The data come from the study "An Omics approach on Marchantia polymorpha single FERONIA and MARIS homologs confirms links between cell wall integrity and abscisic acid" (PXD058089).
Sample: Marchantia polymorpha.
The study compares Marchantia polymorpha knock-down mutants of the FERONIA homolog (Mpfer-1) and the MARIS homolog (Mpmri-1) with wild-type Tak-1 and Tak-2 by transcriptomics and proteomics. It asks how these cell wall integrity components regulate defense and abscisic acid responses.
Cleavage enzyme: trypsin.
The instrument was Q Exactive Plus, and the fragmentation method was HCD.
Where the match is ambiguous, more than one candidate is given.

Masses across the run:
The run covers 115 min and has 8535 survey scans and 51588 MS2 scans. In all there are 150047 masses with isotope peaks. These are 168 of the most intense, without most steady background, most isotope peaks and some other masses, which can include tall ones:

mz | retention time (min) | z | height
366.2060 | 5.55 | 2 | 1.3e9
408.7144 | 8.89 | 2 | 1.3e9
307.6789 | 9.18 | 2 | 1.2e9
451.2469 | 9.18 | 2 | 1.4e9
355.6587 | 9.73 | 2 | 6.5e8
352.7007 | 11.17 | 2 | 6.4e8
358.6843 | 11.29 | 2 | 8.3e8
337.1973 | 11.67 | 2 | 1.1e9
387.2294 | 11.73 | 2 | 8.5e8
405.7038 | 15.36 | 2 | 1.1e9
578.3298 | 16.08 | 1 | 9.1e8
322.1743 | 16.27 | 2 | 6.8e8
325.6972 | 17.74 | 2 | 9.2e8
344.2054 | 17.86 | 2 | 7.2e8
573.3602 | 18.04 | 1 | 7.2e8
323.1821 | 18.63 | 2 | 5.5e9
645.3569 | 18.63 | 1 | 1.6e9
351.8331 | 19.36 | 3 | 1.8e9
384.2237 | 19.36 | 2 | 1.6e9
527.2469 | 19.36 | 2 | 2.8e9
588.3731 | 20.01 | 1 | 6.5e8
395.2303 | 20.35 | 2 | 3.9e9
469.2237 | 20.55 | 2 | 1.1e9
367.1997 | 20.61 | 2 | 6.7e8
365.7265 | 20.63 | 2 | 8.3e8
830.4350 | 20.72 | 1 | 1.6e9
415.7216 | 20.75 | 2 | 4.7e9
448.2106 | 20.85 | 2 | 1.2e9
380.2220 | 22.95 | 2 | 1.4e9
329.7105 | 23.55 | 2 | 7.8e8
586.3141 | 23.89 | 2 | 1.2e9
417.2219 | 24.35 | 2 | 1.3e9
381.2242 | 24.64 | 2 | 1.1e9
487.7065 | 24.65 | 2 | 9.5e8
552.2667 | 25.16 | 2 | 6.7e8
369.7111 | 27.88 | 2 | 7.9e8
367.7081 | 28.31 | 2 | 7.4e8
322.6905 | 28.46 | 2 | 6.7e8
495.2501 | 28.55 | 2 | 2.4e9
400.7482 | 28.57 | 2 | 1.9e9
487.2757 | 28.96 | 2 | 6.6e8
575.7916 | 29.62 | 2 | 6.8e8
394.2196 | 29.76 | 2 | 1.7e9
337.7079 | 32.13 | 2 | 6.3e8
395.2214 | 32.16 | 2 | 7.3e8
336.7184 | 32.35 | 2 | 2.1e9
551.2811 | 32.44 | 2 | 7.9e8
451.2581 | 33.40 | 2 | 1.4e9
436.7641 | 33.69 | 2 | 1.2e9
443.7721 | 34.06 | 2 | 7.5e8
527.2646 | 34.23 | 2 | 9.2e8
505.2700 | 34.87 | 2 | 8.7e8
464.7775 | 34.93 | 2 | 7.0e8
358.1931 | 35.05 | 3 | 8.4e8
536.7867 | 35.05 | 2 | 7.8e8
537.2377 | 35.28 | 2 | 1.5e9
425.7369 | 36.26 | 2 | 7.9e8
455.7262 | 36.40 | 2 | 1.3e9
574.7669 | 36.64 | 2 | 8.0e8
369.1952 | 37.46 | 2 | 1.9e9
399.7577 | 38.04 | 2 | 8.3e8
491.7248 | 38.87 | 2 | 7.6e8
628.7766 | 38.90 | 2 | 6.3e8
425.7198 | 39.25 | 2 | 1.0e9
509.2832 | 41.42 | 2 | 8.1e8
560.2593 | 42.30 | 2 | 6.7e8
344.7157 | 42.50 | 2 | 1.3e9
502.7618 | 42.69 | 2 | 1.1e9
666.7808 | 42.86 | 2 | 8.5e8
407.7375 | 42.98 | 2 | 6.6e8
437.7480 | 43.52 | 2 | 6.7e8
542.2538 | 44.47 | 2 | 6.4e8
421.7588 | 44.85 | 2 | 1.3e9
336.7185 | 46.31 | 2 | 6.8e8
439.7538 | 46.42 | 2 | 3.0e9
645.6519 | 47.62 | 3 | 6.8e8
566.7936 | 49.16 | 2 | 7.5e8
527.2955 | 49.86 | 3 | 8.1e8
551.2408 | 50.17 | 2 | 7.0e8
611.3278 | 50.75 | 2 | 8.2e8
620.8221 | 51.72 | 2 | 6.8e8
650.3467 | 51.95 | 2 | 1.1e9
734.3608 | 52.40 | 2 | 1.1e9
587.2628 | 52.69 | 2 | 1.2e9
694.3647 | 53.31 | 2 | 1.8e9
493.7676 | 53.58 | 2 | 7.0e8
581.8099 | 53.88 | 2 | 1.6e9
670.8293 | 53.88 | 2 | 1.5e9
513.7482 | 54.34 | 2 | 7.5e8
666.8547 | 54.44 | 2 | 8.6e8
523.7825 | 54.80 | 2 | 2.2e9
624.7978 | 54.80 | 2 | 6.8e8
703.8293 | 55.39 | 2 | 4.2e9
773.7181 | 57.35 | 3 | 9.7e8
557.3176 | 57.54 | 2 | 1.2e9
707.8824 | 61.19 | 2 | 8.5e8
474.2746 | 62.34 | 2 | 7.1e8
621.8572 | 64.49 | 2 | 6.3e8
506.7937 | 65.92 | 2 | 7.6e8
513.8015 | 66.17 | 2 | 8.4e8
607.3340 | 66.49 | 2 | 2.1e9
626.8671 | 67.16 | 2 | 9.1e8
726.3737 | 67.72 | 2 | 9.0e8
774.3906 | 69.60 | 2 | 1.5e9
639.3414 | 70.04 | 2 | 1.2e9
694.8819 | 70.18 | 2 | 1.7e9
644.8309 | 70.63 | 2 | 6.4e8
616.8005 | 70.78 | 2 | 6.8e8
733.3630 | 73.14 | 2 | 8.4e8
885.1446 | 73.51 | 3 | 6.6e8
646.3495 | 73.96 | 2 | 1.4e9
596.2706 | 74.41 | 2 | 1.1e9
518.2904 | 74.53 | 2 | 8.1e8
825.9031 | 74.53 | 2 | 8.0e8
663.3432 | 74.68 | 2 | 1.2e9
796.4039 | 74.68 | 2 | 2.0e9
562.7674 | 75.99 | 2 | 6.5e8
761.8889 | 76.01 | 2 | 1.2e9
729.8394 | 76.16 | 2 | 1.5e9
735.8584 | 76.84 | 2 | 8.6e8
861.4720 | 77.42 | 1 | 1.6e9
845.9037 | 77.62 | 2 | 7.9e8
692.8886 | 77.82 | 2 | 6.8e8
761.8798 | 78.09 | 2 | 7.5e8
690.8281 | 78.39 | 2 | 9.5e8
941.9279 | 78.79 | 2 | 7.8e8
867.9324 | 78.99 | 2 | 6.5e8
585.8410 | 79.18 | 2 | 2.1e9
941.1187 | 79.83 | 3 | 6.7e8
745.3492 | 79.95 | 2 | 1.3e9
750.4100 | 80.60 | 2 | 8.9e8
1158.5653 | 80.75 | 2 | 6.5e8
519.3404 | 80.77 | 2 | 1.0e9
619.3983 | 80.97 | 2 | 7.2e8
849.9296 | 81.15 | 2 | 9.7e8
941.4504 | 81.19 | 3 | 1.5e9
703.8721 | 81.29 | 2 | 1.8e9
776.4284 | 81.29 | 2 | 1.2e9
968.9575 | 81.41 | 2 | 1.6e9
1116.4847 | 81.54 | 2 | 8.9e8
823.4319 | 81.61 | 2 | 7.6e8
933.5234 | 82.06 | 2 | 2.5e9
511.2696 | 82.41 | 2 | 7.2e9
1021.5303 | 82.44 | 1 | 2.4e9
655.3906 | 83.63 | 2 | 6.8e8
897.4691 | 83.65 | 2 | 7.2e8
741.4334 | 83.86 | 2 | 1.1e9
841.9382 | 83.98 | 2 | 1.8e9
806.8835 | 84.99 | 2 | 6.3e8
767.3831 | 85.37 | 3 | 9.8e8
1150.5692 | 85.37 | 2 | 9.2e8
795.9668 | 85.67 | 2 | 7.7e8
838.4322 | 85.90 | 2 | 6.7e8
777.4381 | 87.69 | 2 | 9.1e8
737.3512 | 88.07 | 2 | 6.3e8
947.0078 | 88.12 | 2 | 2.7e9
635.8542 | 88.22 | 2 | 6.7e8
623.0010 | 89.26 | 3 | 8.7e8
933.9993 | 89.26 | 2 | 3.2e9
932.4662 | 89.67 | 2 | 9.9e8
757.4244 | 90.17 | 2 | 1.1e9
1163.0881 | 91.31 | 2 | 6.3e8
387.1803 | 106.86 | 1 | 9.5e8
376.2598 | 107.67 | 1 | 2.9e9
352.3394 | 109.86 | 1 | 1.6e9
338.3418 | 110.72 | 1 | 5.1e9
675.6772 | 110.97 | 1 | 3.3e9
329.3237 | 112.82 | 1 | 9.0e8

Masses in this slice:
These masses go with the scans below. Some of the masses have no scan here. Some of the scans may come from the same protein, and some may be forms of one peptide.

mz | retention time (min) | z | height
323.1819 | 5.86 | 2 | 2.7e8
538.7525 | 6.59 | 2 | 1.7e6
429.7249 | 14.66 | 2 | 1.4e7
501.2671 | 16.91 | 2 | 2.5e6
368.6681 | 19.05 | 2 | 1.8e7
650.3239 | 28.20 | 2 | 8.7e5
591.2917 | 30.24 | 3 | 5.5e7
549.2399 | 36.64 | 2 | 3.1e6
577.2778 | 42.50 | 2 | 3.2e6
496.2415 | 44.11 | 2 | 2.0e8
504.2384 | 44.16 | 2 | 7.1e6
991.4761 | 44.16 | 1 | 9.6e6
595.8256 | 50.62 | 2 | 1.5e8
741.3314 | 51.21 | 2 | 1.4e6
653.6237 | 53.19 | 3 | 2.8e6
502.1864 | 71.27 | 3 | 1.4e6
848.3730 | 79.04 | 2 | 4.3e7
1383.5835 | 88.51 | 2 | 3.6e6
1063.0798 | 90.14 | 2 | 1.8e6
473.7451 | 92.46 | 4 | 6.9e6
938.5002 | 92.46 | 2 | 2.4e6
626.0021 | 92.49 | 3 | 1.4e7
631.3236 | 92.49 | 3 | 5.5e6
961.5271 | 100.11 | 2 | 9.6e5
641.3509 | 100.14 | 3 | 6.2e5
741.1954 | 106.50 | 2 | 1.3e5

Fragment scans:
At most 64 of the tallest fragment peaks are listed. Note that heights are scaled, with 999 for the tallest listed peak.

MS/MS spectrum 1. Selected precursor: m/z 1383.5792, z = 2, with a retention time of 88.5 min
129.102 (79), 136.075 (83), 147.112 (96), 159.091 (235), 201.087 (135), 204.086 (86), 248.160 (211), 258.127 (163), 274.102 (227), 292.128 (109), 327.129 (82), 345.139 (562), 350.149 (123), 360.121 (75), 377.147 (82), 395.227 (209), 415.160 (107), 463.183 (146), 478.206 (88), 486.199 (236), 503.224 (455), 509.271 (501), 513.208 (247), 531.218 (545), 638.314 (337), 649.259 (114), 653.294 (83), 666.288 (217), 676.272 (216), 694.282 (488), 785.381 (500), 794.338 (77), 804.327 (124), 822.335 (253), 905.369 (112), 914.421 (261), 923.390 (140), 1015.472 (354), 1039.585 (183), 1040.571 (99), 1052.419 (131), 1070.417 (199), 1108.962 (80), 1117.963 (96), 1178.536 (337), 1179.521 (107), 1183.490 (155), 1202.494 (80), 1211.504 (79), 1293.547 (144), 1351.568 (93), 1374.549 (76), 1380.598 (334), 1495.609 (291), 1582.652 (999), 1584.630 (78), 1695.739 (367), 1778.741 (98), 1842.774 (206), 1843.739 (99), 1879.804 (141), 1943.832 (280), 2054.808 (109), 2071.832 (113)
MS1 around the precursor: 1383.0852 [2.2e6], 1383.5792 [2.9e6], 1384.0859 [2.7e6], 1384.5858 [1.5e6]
Putative peptide: SGEAWYQTM[+15.9949]ISDSDYTEFENFTK at M+1 [firm]
Fragment assignments: 147.112 is y1, 248.160 is y2, 395.227 is y3, 509.271 is y4, 638.314 is y5, 785.381 is y6, 914.421 is y7, 1015.472 is y8, 1178.536 is y9, 1293.547 is y10, 1380.598 is y11, 1495.609 is y12, 1582.652 is y13, 1695.739 is y14, 1842.774 is y15, 1943.832 is y16, 1117.963 is y18^2+, 274.102 is b3, 345.139 is b4, 531.218 is b5, 694.282 is b6, 822.335 is b7, 923.390 is b8, 1070.417 is b9, 1183.490 is b10, 129.102 is y1-18, 1108.962 is y18-18^2+, 1202.494 is y19-17^2+, 327.129 is b4-18, 513.208 is b5-18, 676.272 is b6-18, 804.327 is b7-18, 905.369 is b8-18, 1052.419 is b9-18, 503.224 is a5, 666.288 is a6, 1374.549 is parent-17^2+, 201.087 is int. EA, 292.128 is int. YQ, 350.149 is int. WY, 377.147 is int. QTM[+15.9949], 463.183 is int. M[+15.9949]ISD, 478.206 is int. WYQ, 136.075 is Y immonium, 159.091 is W immonium

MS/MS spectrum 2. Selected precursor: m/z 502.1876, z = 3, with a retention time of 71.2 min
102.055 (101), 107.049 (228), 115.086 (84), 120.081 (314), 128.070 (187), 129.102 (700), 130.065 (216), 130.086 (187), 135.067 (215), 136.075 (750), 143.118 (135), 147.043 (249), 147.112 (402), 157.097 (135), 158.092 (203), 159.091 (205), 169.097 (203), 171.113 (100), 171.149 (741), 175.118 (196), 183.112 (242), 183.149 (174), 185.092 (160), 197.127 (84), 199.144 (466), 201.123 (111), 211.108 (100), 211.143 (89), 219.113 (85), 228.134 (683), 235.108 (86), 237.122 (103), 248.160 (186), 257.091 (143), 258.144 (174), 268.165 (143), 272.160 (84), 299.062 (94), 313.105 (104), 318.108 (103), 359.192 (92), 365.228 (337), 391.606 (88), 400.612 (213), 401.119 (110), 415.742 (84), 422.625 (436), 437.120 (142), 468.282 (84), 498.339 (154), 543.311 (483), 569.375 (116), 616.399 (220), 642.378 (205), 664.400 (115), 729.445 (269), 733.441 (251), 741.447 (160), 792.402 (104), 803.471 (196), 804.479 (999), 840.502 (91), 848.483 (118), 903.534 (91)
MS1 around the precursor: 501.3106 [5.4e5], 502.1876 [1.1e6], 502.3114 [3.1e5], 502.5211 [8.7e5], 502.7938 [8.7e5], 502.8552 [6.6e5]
Putative peptide: none found

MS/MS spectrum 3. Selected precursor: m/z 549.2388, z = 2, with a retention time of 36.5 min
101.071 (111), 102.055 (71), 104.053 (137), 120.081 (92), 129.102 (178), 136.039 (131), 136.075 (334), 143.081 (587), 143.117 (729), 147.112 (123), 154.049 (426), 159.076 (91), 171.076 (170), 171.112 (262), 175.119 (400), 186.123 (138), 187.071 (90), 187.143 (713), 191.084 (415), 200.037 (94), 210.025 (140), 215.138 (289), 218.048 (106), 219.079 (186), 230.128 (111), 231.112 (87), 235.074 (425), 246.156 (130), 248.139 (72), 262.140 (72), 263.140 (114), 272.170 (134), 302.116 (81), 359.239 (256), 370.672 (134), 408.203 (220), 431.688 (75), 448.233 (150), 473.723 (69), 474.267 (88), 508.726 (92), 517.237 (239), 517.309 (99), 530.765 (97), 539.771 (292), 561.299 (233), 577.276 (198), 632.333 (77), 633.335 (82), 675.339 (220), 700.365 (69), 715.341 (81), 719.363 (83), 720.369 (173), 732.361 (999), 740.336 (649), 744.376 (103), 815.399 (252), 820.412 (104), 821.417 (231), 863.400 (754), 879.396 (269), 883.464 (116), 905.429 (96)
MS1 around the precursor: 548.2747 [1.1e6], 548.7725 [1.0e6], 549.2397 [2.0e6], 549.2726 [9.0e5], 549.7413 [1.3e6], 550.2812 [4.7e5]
Putative peptide: SM[+15.9949]MGNSDLAR [good]
Fragment assignments: 175.119 is y1, 246.156 is y2, 359.239 is y3, 474.267 is y4, 561.299 is y5, 675.339 is y6, 732.361 is y7, 863.400 is y8, 235.074 is b2, 715.341 is y7-17, 171.076 is b2-64, 302.116 is b3-64, 517.237 is parent-64^2+, 104.053 is M immonium
Another precursor seems to contribute: QFTSDIQTR, 2+, precursor 548.28. Ions: 517.309 is y4, 632.333 is y5, 719.363 is y6, 820.412 is y7

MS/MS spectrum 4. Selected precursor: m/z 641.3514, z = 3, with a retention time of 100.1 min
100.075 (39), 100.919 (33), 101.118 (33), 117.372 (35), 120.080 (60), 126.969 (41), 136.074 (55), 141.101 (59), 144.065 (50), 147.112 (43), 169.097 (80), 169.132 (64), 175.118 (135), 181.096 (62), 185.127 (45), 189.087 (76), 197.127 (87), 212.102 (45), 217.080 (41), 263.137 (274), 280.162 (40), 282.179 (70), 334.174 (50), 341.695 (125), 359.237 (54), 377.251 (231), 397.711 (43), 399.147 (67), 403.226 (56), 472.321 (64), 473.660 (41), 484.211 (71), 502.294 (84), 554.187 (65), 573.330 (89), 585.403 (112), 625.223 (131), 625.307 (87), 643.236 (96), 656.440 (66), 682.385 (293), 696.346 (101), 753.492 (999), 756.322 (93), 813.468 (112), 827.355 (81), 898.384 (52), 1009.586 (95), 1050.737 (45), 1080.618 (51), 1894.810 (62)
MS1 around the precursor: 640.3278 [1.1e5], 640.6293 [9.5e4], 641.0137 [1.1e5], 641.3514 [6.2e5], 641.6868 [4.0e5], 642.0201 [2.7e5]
Putative peptide: YAVC[+47.9847]SALAASAIPALLLAR [good]
Fragment assignments: 175.118 is y1, 359.237 is y3, 472.321 is y4, 585.403 is y5, 656.440 is y6, 753.492 is y7, 377.251 is y7^2+, 334.174 is b3, 643.236 is b6, 756.322 is b7, 827.355 is b8, 898.384 is b9, 554.187 is b5-18, 625.223 is b6-18, 141.101 is int. PA-28, 169.097 is int. PA, 185.127 is int. AL, 282.179 is int. AIP, 136.074 is Y immonium

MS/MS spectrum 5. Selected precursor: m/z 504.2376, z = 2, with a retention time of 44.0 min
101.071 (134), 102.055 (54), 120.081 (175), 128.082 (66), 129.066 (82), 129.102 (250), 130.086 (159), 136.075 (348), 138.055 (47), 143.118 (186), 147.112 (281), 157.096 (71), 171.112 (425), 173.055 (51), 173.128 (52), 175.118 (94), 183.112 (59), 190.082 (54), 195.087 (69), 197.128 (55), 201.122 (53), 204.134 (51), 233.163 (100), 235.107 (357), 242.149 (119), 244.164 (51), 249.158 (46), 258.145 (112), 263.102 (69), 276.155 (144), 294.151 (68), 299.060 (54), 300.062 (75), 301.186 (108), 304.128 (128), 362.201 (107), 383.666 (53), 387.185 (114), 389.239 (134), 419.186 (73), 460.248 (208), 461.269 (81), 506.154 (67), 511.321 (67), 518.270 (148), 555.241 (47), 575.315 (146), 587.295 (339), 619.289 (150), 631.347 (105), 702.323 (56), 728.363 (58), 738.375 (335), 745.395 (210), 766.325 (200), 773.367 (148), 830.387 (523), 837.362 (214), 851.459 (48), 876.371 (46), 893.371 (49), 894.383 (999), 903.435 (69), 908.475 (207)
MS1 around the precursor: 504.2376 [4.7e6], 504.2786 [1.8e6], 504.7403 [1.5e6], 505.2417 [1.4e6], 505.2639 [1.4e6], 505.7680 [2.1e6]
Putative peptide: IGAM[+15.9949]DDIEK [firm]
Fragment assignments: 147.112 is y1, 276.155 is y2, 389.239 is y3, 619.289 is y5, 766.325 is y6, 383.666 is y6^2+, 837.362 is y7, 419.186 is y7^2+, 894.383 is y8, 171.112 is b2, 242.149 is b3, 129.102 is y1-18, 130.086 is y1-17, 258.145 is y2-18, 702.323 is y6-64, 773.367 is y7-64, 387.185 is y7-64^2+, 830.387 is y8-64, 876.371 is y8-18, 555.241 is b6-64, 143.118 is a2, 102.055 is E immonium

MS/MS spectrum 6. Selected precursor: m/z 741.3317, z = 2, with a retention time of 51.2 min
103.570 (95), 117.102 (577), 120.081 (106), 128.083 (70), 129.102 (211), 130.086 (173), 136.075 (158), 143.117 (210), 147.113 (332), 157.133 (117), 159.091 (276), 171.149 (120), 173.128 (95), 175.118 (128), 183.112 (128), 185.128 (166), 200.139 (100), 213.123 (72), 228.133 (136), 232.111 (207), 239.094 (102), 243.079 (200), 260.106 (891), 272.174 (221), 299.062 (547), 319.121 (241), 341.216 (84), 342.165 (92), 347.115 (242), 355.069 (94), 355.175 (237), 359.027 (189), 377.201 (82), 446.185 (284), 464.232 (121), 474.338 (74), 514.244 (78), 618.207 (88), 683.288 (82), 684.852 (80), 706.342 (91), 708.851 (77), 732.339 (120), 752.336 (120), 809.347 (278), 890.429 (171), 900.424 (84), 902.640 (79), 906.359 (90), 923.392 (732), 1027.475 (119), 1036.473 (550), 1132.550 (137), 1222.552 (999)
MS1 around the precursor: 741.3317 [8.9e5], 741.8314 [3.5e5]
Putative peptide: VC[+57.0215]WINSEESTEK [firm]
Fragment assignments: 147.113 is y1, 377.201 is y3, 464.232 is y4, 809.347 is y7, 923.392 is y8, 1036.473 is y9, 1222.552 is y10, 260.106 is b2, 446.185 is b3, 129.102 is y1-18, 130.086 is y1-17, 906.359 is y8-17, 683.288 is y11-17^2+, 232.111 is a2, 200.139 is int. IN-28, 228.133 is int. IN, 319.121 is int. C[+57.0215]W-28, 347.115 is int. C[+57.0215]W, 159.091 is W immonium

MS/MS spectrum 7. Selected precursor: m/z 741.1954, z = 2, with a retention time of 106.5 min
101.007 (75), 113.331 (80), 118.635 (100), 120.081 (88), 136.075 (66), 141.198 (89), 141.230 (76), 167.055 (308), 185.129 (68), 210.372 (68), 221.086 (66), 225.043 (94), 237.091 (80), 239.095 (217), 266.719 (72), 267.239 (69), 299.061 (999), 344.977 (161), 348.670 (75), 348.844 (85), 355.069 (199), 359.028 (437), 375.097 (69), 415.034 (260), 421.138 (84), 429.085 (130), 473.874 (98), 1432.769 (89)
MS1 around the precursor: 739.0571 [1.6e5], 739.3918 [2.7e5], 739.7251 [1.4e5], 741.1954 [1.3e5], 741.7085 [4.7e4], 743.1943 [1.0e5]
Putative peptide: no peptide assigned

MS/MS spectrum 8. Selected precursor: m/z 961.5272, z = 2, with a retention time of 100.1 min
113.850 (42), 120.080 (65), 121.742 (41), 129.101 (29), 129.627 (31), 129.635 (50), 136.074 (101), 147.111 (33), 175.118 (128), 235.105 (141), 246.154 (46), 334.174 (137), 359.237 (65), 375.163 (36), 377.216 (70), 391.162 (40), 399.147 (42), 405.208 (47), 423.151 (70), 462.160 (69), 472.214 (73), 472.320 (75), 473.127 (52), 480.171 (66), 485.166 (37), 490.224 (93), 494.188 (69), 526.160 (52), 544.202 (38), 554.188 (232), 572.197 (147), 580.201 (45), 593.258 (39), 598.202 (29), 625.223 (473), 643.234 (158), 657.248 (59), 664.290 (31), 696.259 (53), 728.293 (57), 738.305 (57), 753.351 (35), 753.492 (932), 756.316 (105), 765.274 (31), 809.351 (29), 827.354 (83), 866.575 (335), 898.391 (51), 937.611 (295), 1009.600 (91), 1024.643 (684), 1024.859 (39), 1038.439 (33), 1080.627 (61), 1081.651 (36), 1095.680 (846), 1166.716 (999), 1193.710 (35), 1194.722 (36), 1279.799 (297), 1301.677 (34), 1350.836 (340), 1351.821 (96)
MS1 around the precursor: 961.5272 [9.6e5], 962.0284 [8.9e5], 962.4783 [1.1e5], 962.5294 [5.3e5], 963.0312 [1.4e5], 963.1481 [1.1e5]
The same neutral mass as scan 4, in a different charge state and at about the same time. Recurring here: that scan's b6, b7, b8, b9, y1, y3, y4 and y7.
Putative peptide: YAVC[+47.9847]SALAASAIPALLLAR [good]
Fragment assignments: 175.118 is y1, 246.154 is y2, 359.237 is y3, 472.320 is y4, 753.492 is y7, 866.575 is y8, 937.611 is y9, 1024.643 is y10, 1095.680 is y11, 1166.716 is y12, 1279.799 is y13, 1350.836 is y14, 235.105 is b2, 334.174 is b3, 485.166 is b4, 572.197 is b5, 643.234 is b6, 756.316 is b7, 827.354 is b8, 898.391 is b9, 554.188 is b5-18, 625.223 is b6-18, 738.305 is b7-18, 809.351 is b8-18, 1038.439 is b11-18, 544.202 is a5, 423.151 is int. C[+47.9847]SAL, 136.074 is Y immonium

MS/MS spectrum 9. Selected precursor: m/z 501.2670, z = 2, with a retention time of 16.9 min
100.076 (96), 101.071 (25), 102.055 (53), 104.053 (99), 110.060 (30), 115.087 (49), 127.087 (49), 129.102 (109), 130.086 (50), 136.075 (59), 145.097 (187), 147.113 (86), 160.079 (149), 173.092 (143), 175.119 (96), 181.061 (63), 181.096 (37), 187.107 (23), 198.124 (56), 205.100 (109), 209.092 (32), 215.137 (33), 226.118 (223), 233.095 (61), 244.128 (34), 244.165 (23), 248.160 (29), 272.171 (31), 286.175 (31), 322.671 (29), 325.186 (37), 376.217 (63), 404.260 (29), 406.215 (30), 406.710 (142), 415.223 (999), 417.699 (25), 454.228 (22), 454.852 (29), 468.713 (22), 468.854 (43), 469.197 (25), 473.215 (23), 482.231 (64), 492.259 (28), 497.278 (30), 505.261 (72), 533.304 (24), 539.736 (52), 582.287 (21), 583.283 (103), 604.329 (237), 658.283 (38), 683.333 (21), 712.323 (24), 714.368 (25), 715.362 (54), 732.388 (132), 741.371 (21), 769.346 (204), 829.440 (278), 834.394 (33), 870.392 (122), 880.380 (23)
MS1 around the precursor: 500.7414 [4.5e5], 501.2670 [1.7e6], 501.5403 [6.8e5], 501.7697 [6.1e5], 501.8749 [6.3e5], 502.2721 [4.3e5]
Putative peptide: ATPQVEGATK [firm]
Fragment assignments: 147.113 is y1, 248.160 is y2, 376.217 is y4, 505.261 is y5, 604.329 is y6, 732.388 is y7, 829.440 is y8, 415.223 is y8^2+, 173.092 is b2, 683.333 is b7, 129.102 is y1-18, 130.086 is y1-17, 244.128 is y5-18^2+, 715.362 is y7-17, 406.215 is y8-18^2+, 406.710 is y8-17^2+, 145.097 is a2, 492.259 is parent-18^2+, 198.124 is int. PQ-28, 226.118 is int. PQ, 325.186 is int. PQV, 454.228 is int. PQVE, 582.287 is int. PQVEGA, 101.071 is Q immonium, 102.055 is E immonium

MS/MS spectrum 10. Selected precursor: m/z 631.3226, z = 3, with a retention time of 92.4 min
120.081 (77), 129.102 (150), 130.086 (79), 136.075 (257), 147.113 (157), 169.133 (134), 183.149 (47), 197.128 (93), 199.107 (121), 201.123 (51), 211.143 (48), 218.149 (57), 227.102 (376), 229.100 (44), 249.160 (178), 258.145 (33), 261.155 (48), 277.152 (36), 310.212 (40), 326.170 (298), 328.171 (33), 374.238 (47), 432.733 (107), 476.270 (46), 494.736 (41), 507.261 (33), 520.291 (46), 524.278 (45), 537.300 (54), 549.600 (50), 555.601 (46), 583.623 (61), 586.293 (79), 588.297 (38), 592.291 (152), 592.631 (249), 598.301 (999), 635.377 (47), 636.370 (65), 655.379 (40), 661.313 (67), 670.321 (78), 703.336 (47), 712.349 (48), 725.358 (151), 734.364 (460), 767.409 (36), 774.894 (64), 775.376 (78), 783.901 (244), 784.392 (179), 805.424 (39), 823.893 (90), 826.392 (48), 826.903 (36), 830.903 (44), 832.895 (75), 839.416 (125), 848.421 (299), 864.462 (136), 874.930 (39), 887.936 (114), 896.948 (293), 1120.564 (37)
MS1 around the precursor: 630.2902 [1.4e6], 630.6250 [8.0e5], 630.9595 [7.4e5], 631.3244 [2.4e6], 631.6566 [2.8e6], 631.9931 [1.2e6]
Putative peptide: VPEVPLVLSDTVESIEK with a calcium ion in place of two protons (+37.947 Da); the site is not settled [good]
Fragment assignments: 147.113 is y1, 476.270 is y4, 805.424 is y7, 734.364 is y13^2+, 783.901 is y14^2+, 848.421 is y15^2+, 896.948 is y16^2+, 598.301 is y16^3+, 197.128 is b2, 326.170 is b3, 635.377 is b6, 129.102 is y1-18, 130.086 is y1-17, 258.145 is y2-18, 725.358 is y13-18^2+, 774.894 is y14-18^2+, 839.416 is y15-18^2+, 887.936 is y16-18^2+, 169.133 is a2, 310.212 is int. VPL

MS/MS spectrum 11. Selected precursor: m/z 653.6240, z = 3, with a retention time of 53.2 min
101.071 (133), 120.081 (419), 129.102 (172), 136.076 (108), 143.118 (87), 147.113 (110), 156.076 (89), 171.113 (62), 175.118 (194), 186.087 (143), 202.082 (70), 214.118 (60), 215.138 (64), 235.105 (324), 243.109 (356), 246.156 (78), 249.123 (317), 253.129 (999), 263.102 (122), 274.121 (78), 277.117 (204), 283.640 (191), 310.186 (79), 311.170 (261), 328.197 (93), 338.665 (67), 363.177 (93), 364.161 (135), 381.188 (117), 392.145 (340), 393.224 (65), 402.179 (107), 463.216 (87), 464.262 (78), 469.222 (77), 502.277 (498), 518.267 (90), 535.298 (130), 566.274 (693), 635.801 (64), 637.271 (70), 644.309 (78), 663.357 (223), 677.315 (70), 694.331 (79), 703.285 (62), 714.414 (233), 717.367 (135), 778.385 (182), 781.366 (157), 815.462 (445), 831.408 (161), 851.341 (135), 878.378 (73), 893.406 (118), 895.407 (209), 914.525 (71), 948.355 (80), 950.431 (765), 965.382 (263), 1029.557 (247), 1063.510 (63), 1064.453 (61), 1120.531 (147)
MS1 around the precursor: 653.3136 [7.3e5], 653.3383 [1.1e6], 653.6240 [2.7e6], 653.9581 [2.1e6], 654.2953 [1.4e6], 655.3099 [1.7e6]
Putative peptide: not identified
Some peaks fit a peptide that may have been co-isolated: ANGLGDDGAAAFAR, 2+, precursor 653.31. Ions: 175.118 is y1, 186.087 is b2, 243.109 is b3, 246.156 is y2, 393.224 is y3, 464.262 is y4, 535.298 is y5, 663.357 is y7, 778.385 is y8, 893.406 is y9, 950.431 is y10, 1063.510 is y11, 1120.531 is y12

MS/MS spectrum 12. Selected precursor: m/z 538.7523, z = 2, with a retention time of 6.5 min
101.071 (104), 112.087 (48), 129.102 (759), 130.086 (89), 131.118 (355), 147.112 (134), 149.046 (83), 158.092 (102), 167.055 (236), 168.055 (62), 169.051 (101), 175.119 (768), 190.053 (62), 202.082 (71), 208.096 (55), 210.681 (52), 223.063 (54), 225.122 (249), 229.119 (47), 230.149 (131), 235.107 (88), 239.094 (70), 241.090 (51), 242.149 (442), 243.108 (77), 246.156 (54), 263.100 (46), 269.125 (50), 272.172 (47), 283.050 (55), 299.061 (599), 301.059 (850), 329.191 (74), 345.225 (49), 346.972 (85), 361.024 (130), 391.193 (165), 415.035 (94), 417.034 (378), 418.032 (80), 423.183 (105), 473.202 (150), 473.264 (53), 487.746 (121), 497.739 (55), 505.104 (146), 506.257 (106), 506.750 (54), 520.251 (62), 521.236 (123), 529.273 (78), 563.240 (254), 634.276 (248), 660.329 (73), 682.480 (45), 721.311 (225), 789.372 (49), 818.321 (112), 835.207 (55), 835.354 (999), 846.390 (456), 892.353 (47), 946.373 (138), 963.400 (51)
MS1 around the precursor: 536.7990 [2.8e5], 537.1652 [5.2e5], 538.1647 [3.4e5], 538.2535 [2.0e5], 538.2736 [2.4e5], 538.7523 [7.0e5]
Putative peptide: LQNSAGDSER [firm]
Fragment assignments: 175.119 is y1, 391.193 is y3, 563.240 is y5, 634.276 is y6, 721.311 is y7, 835.354 is y8, 963.400 is y9, 242.149 is b2, 158.092 is y1-17, 818.321 is y8-17, 946.373 is y9-17, 473.202 is y9-18^2+, 225.122 is b2-17, 101.071 is Q immonium, 112.087 is R-17 immonium

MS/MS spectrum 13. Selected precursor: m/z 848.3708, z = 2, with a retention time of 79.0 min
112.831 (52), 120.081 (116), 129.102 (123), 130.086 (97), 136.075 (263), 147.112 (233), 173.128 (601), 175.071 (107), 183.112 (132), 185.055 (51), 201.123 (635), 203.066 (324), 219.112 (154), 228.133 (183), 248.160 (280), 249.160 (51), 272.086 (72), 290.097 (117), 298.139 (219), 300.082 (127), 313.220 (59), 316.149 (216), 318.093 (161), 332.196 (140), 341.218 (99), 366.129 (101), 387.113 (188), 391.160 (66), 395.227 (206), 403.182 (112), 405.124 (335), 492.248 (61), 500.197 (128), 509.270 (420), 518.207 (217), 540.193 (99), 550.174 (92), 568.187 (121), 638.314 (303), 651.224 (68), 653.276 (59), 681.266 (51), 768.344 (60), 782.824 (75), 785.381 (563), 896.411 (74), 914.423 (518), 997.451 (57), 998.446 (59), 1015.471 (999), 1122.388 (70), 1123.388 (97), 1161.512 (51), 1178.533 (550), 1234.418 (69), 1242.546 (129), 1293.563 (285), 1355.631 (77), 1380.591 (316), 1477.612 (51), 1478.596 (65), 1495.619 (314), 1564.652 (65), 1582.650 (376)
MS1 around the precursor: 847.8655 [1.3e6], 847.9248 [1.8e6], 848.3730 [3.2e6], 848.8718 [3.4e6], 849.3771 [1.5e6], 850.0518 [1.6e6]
Putative peptide: ISDSDYTEFENFTK [firm]
Fragment assignments: 147.112 is y1, 248.160 is y2, 395.227 is y3, 509.270 is y4, 638.314 is y5, 785.381 is y6, 914.423 is y7, 1015.471 is y8, 1178.533 is y9, 1293.563 is y10, 1380.591 is y11, 1495.619 is y12, 1582.650 is y13, 201.123 is b2, 316.149 is b3, 403.182 is b4, 518.207 is b5, 681.266 is b6, 129.102 is y1-18, 130.086 is y1-17, 492.248 is y4-17, 896.411 is y7-18, 997.451 is y8-18, 998.446 is y8-17, 1161.512 is y9-17, 1477.612 is y12-18, 1478.596 is y12-17, 1564.652 is y13-18, 782.824 is y13-18^2+, 183.112 is b2-18, 298.139 is b3-18, 500.197 is b5-18, 173.128 is a2, 653.276 is a6, 175.071 is int. SD-28, 185.055 is int. SD-18, 203.066 is int. SD, 272.086 is int. SDS-18, 290.097 is int. SDS, 300.082 is int. DSD-18, 318.093 is int. DSD, 366.129 is int. SDY, 391.160 is int. FEN, 405.124 is int. SDSD, 120.081 is F immonium, 136.075 is Y immonium

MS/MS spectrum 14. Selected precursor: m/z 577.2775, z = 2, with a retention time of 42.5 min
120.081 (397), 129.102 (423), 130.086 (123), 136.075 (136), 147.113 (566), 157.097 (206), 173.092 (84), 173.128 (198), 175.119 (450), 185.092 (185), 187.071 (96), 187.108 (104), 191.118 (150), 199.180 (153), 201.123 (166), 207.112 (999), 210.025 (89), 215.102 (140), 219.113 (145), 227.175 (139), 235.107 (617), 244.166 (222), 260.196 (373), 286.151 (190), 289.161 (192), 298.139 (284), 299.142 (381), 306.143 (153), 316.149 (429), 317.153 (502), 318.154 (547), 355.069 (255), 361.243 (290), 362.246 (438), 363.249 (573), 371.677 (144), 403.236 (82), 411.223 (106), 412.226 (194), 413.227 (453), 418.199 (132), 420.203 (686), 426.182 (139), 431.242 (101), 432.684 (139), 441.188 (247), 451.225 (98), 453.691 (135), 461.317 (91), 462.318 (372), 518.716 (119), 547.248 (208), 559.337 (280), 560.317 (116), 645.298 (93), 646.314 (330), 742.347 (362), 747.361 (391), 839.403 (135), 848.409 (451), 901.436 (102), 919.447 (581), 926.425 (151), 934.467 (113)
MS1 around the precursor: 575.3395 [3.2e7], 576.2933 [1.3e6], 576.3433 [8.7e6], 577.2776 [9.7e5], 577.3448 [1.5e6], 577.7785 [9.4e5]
Putative peptide: SFATTVEQDR [firm]
Fragment assignments: 175.119 is y1, 418.199 is y3, 547.248 is y4, 646.314 is y5, 747.361 is y6, 848.409 is y7, 919.447 is y8, 235.107 is b2, 306.143 is b3, 901.436 is y8-18, 451.225 is y8-18^2+, 207.112 is a2, 120.081 is F immonium

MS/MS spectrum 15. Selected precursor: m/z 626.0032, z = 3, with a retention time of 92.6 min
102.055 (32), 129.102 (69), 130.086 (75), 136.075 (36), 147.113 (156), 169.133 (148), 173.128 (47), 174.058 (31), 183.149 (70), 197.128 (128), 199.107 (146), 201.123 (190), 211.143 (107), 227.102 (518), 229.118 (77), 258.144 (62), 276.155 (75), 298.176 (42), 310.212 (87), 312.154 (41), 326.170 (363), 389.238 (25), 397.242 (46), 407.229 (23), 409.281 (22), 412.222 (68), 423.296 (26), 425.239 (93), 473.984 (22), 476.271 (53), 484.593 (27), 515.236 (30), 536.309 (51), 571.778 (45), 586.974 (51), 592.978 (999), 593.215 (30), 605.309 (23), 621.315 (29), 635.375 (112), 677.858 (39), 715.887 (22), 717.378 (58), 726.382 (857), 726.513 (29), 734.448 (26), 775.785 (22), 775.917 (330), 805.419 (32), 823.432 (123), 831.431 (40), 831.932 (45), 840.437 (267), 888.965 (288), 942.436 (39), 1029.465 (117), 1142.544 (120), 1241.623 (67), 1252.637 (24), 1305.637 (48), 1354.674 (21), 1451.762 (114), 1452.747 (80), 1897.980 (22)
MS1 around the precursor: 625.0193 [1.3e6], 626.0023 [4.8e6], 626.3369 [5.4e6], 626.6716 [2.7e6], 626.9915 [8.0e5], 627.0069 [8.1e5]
Relative to scan 10, this peptide measures about 15.96 Da lighter. Recurring here: scan 10's b2, b3, b6, y1, y4 and y7. Shifted by that mass, divided by the ion's charge: that scan's y13^2+ to 726.382, y14^2+ to 775.917, y15^2+ to 840.437, y16^2+ to 888.965, y16^3+ to 592.978.
Putative peptide: VPEVPLVLSDTVESIEK plus a sodium ion in place of a proton (+21.982 Da), site not determined [good]
Fragment assignments: 147.113 is y1, 276.155 is y2, 389.238 is y3, 476.271 is y4, 605.309 is y5, 805.419 is y7, 942.436 is y8, 1029.465 is y9, 515.236 is y9^2+, 1142.544 is y10, 571.778 is y10^2+, 1241.623 is y11, 621.315 is y11^2+, 677.858 is y12^2+, 1451.762 is y13, 726.382 is y13^2+, 775.917 is y14^2+, 840.437 is y15^2+, 888.965 is y16^2+, 592.978 is y16^3+, 197.128 is b2, 326.170 is b3, 425.239 is b4, 635.375 is b6, 734.448 is b7, 129.102 is y1-18, 130.086 is y1-17, 258.144 is y2-18, 717.378 is y13-18^2+, 831.431 is y15-18^2+, 831.932 is y15-17^2+, 407.229 is b4-18, 169.133 is a2, 298.176 is a3, 397.242 is a4, 173.128 is int. LS-28, 183.149 is int. PL-28, 199.107 is int. PE-28, 201.123 is int. LS, 211.143 is int. PL, 227.102 is int. PE, 229.118 is int. EV, 310.212 is int. VPL, 409.281 is int. VPLV, 423.296 is int. PLVL, 536.309 is int. PEVPL, 102.055 is E immonium

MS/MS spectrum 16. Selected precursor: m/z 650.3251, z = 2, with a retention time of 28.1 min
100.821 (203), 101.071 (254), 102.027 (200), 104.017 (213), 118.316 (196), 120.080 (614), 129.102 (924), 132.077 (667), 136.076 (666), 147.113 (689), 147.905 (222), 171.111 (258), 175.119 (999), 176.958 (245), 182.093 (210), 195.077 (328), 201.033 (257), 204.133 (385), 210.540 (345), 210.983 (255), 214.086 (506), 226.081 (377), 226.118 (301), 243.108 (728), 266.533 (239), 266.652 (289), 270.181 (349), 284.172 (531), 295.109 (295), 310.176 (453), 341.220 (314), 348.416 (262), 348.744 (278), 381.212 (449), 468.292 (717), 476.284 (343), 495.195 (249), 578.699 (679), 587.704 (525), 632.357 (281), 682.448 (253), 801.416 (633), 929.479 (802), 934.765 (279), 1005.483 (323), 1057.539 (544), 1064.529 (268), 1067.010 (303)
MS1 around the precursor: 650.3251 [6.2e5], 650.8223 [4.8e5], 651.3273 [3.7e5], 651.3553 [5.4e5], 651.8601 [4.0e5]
Putative peptide: no reliable match

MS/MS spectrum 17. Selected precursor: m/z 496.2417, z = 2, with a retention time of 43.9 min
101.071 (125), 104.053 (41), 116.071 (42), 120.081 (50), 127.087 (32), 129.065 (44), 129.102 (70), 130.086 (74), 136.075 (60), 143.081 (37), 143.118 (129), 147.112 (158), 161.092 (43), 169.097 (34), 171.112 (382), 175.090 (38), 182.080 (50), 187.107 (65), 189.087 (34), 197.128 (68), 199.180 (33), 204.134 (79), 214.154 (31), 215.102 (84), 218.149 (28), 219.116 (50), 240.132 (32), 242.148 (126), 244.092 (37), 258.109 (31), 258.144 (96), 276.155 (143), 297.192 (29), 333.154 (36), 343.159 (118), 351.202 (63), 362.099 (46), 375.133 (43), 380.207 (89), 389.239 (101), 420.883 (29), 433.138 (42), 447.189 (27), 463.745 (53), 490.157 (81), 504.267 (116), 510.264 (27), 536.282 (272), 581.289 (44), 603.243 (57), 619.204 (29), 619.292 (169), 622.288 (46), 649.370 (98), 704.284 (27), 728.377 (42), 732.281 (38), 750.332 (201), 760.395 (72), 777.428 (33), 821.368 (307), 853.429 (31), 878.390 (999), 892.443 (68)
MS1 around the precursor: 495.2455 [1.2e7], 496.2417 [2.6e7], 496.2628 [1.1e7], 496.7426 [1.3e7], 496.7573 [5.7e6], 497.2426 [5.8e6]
Against scan 5, this peptide measures about 15.99 Da lighter. The peaks in common include scan 5's b2, b3, y1, y2, y3 and y5. Shifted by that mass: that scan's y6 to 750.332, y7 to 821.368, y8 to 878.390.
Putative peptide: IGAMDDIEK [firm]
Fragment assignments: 147.112 is y1, 276.155 is y2, 389.239 is y3, 504.267 is y4, 619.292 is y5, 750.332 is y6, 821.368 is y7, 878.390 is y8, 171.112 is b2, 242.148 is b3, 603.243 is b6, 129.102 is y1-18, 130.086 is y1-17, 258.144 is y2-18, 143.118 is a2, 214.154 is a3, 101.071 is int. GA-28, 129.065 is int. GA, 362.099 is int. MDD, 375.133 is int. GAMD, 433.138 is int. AMDD, 104.053 is M immonium

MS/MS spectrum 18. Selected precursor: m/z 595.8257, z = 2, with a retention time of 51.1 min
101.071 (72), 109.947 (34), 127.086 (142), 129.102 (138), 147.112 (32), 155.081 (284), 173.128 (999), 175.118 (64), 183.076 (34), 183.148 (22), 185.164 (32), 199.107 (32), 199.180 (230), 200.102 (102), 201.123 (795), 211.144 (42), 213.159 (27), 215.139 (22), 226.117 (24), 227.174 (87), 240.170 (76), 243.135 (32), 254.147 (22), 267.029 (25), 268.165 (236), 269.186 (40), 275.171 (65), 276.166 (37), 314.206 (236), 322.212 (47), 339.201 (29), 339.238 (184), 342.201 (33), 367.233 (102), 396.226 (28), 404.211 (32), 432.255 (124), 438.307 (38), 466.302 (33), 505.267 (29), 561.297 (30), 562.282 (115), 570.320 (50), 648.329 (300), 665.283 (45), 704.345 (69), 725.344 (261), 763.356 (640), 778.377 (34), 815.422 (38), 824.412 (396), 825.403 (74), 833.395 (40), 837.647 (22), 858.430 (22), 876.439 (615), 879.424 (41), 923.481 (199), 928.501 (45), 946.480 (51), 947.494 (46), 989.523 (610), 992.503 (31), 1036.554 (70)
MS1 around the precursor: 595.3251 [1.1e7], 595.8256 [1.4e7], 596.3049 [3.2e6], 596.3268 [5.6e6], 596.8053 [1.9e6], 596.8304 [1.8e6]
Putative peptide: GPLVVYGTEGAK [firm]
Fragment assignments: 147.112 is y1, 275.171 is y3, 404.211 is y4, 562.282 is y6, 725.344 is y7, 824.412 is y8, 923.481 is y9, 155.081 is b2, 268.165 is b3, 367.233 is b4, 466.302 is b5, 129.102 is y1-18, 201.123 is y2-17, 127.086 is a2, 240.170 is a3, 339.238 is a4, 438.307 is a5

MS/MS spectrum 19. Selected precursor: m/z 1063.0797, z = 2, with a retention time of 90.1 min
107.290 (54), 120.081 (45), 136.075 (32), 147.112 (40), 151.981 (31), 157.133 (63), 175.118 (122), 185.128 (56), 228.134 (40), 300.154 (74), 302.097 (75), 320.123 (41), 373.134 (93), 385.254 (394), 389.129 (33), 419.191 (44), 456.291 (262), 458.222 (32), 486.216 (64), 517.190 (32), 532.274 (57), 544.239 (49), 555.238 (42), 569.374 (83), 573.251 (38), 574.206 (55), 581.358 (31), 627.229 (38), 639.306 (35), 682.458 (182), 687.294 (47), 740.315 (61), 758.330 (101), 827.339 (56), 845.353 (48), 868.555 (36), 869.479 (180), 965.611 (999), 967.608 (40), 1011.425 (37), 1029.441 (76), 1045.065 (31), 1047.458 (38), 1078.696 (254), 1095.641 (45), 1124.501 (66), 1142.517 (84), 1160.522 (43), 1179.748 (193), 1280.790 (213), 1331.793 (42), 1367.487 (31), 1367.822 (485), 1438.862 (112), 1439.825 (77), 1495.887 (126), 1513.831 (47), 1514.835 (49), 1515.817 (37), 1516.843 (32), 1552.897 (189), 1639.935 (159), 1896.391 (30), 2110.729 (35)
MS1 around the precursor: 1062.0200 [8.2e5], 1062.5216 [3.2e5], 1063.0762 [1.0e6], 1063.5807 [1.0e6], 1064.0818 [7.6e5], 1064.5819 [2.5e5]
Putative peptide: ALDGESGGASTTLPSVLLAPIR [firm]
Fragment assignments: 175.118 is y1, 385.254 is y3, 456.291 is y4, 569.374 is y5, 682.458 is y6, 868.555 is y8, 965.611 is y9, 1078.696 is y10, 1179.748 is y11, 1280.790 is y12, 1367.822 is y13, 1438.862 is y14, 1495.887 is y15, 1552.897 is y16, 1639.935 is y17, 185.128 is b2, 300.154 is b3, 486.216 is b5, 573.251 is b6, 687.294 is b8, 758.330 is b9, 845.353 is b10, 1047.458 is b12, 555.238 is b6-18, 740.315 is b9-18, 1029.441 is b12-18, 1142.517 is b13-18, 157.133 is a2, 458.222 is a5, 302.097 is int. DGE, 389.129 is int. DGES

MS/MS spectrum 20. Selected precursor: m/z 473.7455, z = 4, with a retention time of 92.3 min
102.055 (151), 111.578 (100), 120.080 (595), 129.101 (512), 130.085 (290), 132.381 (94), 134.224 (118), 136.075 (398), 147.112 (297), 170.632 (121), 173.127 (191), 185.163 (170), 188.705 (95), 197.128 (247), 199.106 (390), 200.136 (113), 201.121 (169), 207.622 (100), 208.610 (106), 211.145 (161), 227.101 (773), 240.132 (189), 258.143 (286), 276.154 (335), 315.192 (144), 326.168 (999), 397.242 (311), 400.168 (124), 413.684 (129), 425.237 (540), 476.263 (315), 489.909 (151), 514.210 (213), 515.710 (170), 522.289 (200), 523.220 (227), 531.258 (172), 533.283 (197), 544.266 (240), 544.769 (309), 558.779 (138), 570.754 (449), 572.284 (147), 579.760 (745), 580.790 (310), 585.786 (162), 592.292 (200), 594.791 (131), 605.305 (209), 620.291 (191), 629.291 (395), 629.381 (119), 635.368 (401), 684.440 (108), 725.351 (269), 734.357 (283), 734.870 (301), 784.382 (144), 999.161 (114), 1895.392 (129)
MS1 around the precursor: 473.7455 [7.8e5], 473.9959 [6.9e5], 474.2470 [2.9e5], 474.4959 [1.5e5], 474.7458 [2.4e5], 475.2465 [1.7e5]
The same neutral mass as scan 10, at another charge and at about the same time. The peaks in common include that scan's b2, b3, b6, y1, y4 and y13^2+.
Putative peptide: VPEVPLVLSDTVESIEK and a calcium ion in place of two protons (+37.947 Da), position not fixed by the fragments [good]
Fragment assignments: 147.112 is y1, 276.154 is y2, 476.263 is y4, 605.305 is y5, 523.220 is y9^2+, 579.760 is y10^2+, 629.291 is y11^2+, 734.357 is y13^2+, 197.128 is b2, 326.168 is b3, 425.237 is b4, 522.289 is b5, 635.368 is b6, 129.101 is y1-18, 130.085 is y1-17, 258.143 is y2-18, 514.210 is y9-18^2+, 570.754 is y10-18^2+, 620.291 is y11-18^2+, 725.351 is y13-18^2+, 397.242 is a4, 173.127 is int. LS-28, 199.106 is int. PE-28, 201.121 is int. LS, 211.145 is int. PL, 227.101 is int. PE, 102.055 is E immonium

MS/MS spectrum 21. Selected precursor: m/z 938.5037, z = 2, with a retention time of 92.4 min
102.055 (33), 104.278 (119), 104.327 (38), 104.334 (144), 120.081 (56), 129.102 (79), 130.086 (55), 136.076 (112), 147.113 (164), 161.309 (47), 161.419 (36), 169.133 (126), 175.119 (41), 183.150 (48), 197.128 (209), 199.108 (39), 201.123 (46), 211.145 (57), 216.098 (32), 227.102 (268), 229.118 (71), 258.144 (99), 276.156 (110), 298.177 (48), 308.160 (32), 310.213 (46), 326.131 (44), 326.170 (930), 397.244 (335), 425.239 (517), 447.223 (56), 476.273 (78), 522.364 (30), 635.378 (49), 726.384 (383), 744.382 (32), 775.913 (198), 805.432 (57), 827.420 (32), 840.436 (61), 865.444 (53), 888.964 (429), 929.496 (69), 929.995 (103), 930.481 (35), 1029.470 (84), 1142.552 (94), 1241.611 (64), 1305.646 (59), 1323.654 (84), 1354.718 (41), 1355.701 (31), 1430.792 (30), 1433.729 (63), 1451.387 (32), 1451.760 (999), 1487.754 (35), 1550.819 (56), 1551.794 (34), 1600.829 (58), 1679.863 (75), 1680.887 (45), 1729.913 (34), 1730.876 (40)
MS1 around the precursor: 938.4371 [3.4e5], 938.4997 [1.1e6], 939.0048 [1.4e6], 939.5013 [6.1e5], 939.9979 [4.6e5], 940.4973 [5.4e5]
Same neutral mass as scan 15, at another charge and at about the same time. Shared peaks include that scan's y9, y10, y11, y13, y13^2+, y14^2+, y15^2+ and y16^2+.
Putative peptide: VPEVPLVLSDTVESIEK and a sodium ion in place of a proton (+21.982 Da), position not fixed by the fragments [good]
Fragment assignments: 147.113 is y1, 276.156 is y2, 476.273 is y4, 805.432 is y7, 1029.470 is y9, 1142.552 is y10, 1241.611 is y11, 1354.718 is y12, 1451.760 is y13, 726.384 is y13^2+, 1550.819 is y14, 775.913 is y14^2+, 1679.863 is y15, 840.436 is y15^2+, 888.964 is y16^2+, 197.128 is b2, 326.170 is b3, 425.239 is b4, 635.378 is b6, 1487.754 is b14, 1600.829 is b15, 1729.913 is b16, 129.102 is y1-18, 130.086 is y1-17, 258.144 is y2-18, 1433.729 is y13-18, 308.160 is b3-18, 169.133 is a2, 298.177 is a3, 397.244 is a4, 929.496 is parent-18^2+, 929.995 is parent-17^2+, 183.150 is int. PL-28, 199.108 is int. PE-28, 201.123 is int. LS, 211.145 is int. PL, 227.102 is int. PE, 229.118 is int. EV, 310.213 is int. VPL, 102.055 is E immonium

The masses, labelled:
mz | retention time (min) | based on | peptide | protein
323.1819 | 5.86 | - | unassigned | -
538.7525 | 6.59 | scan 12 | LQNSAGDSER | SET domain-containing protein (A0A176W8Z6)
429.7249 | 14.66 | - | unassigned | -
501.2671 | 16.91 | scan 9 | ATPQVEGATK | Large ribosomal subunit protein uL4 C-terminal domain-containing protein (A0A176W4M1)
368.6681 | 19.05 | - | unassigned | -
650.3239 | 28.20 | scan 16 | unassigned | -
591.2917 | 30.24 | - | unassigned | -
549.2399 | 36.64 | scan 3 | SM[+15.9949]MGNSDLAR | Large ribosomal subunit protein uL4 C-terminal domain-containing protein (A0A176W4M1)
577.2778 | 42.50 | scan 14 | SFATTVEQDR | SET domain-containing protein (A0A176W8Z6)
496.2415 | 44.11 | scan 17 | IGAMDDIEK | Large ribosomal subunit protein uL4 C-terminal domain-containing protein (A0A176W4M1)
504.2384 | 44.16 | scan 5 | IGAM[+15.9949]DDIEK | Large ribosomal subunit protein uL4 C-terminal domain-containing protein (A0A176W4M1)
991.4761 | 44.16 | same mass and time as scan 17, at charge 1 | IGAMDDIEK | Large ribosomal subunit protein uL4 C-terminal domain-containing protein (A0A176W4M1)
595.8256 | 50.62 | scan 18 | GPLVVYGTEGAK | Large ribosomal subunit protein uL4 C-terminal domain-containing protein (A0A176W4M1)
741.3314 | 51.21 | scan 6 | VC[+57.0215]WINSEESTEK | Uncharacterized protein (A0AAF6B381)
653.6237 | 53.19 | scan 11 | unassigned | -
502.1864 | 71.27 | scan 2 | unassigned | -
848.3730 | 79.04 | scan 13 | ISDSDYTEFENFTK | Large ribosomal subunit protein uL4 C-terminal domain-containing protein (A0A176W4M1)
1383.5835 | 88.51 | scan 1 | SGEAWYQTM[+15.9949]ISDSDYTEFENFTK at M+1 | Large ribosomal subunit protein uL4 C-terminal domain-containing protein (A0A176W4M1)
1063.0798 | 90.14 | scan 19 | ALDGESGGASTTLPSVLLAPIR | Large ribosomal subunit protein uL4 C-terminal domain-containing protein (A0A176W4M1)
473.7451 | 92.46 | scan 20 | VPEVPLVLSDTVESIEK, carrying a calcium ion in place of two protons (+37.947 Da) at an undetermined site | Large ribosomal subunit protein uL4 C-terminal domain-containing protein (A0A176W4M1)
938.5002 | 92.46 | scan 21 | VPEVPLVLSDTVESIEK with a sodium ion in place of a proton (+21.982 Da); the site is not settled | Large ribosomal subunit protein uL4 C-terminal domain-containing protein (A0A176W4M1)
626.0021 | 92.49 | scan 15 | VPEVPLVLSDTVESIEK with a sodium ion in place of a proton (+21.982 Da); the site is not settled | Large ribosomal subunit protein uL4 C-terminal domain-containing protein (A0A176W4M1)
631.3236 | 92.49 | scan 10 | VPEVPLVLSDTVESIEK with a calcium ion in place of two protons (+37.947 Da); the site is not settled | Large ribosomal subunit protein uL4 C-terminal domain-containing protein (A0A176W4M1)
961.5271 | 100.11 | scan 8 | YAVC[+47.9847]SALAASAIPALLLAR | Large ribosomal subunit protein uL4 C-terminal domain-containing protein (A0A176W4M1)
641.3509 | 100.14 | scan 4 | YAVC[+47.9847]SALAASAIPALLLAR | Large ribosomal subunit protein uL4 C-terminal domain-containing protein (A0A176W4M1)
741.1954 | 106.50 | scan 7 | unassigned | -

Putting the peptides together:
- Scans 1, 3, 4, 5, 8, 9, 10, 13, 15, 17, 18, 19, 20 and 21: 9 peptides of Large ribosomal subunit protein uL4 C-terminal domain-containing protein (AXG93_2779s1090, A0A176W4M1). These scans cover residues 13-34, 123-141, 148-164, 175-183, 207-218, 284-293, 361-370 and 376-398 of its 404 residues.
- Scans 12 and 14: 2 peptides of SET domain-containing protein (AXG93_2255s1040, A0A176W8Z6). These scans cover residues 218-227 and 419-428 of its 487 residues.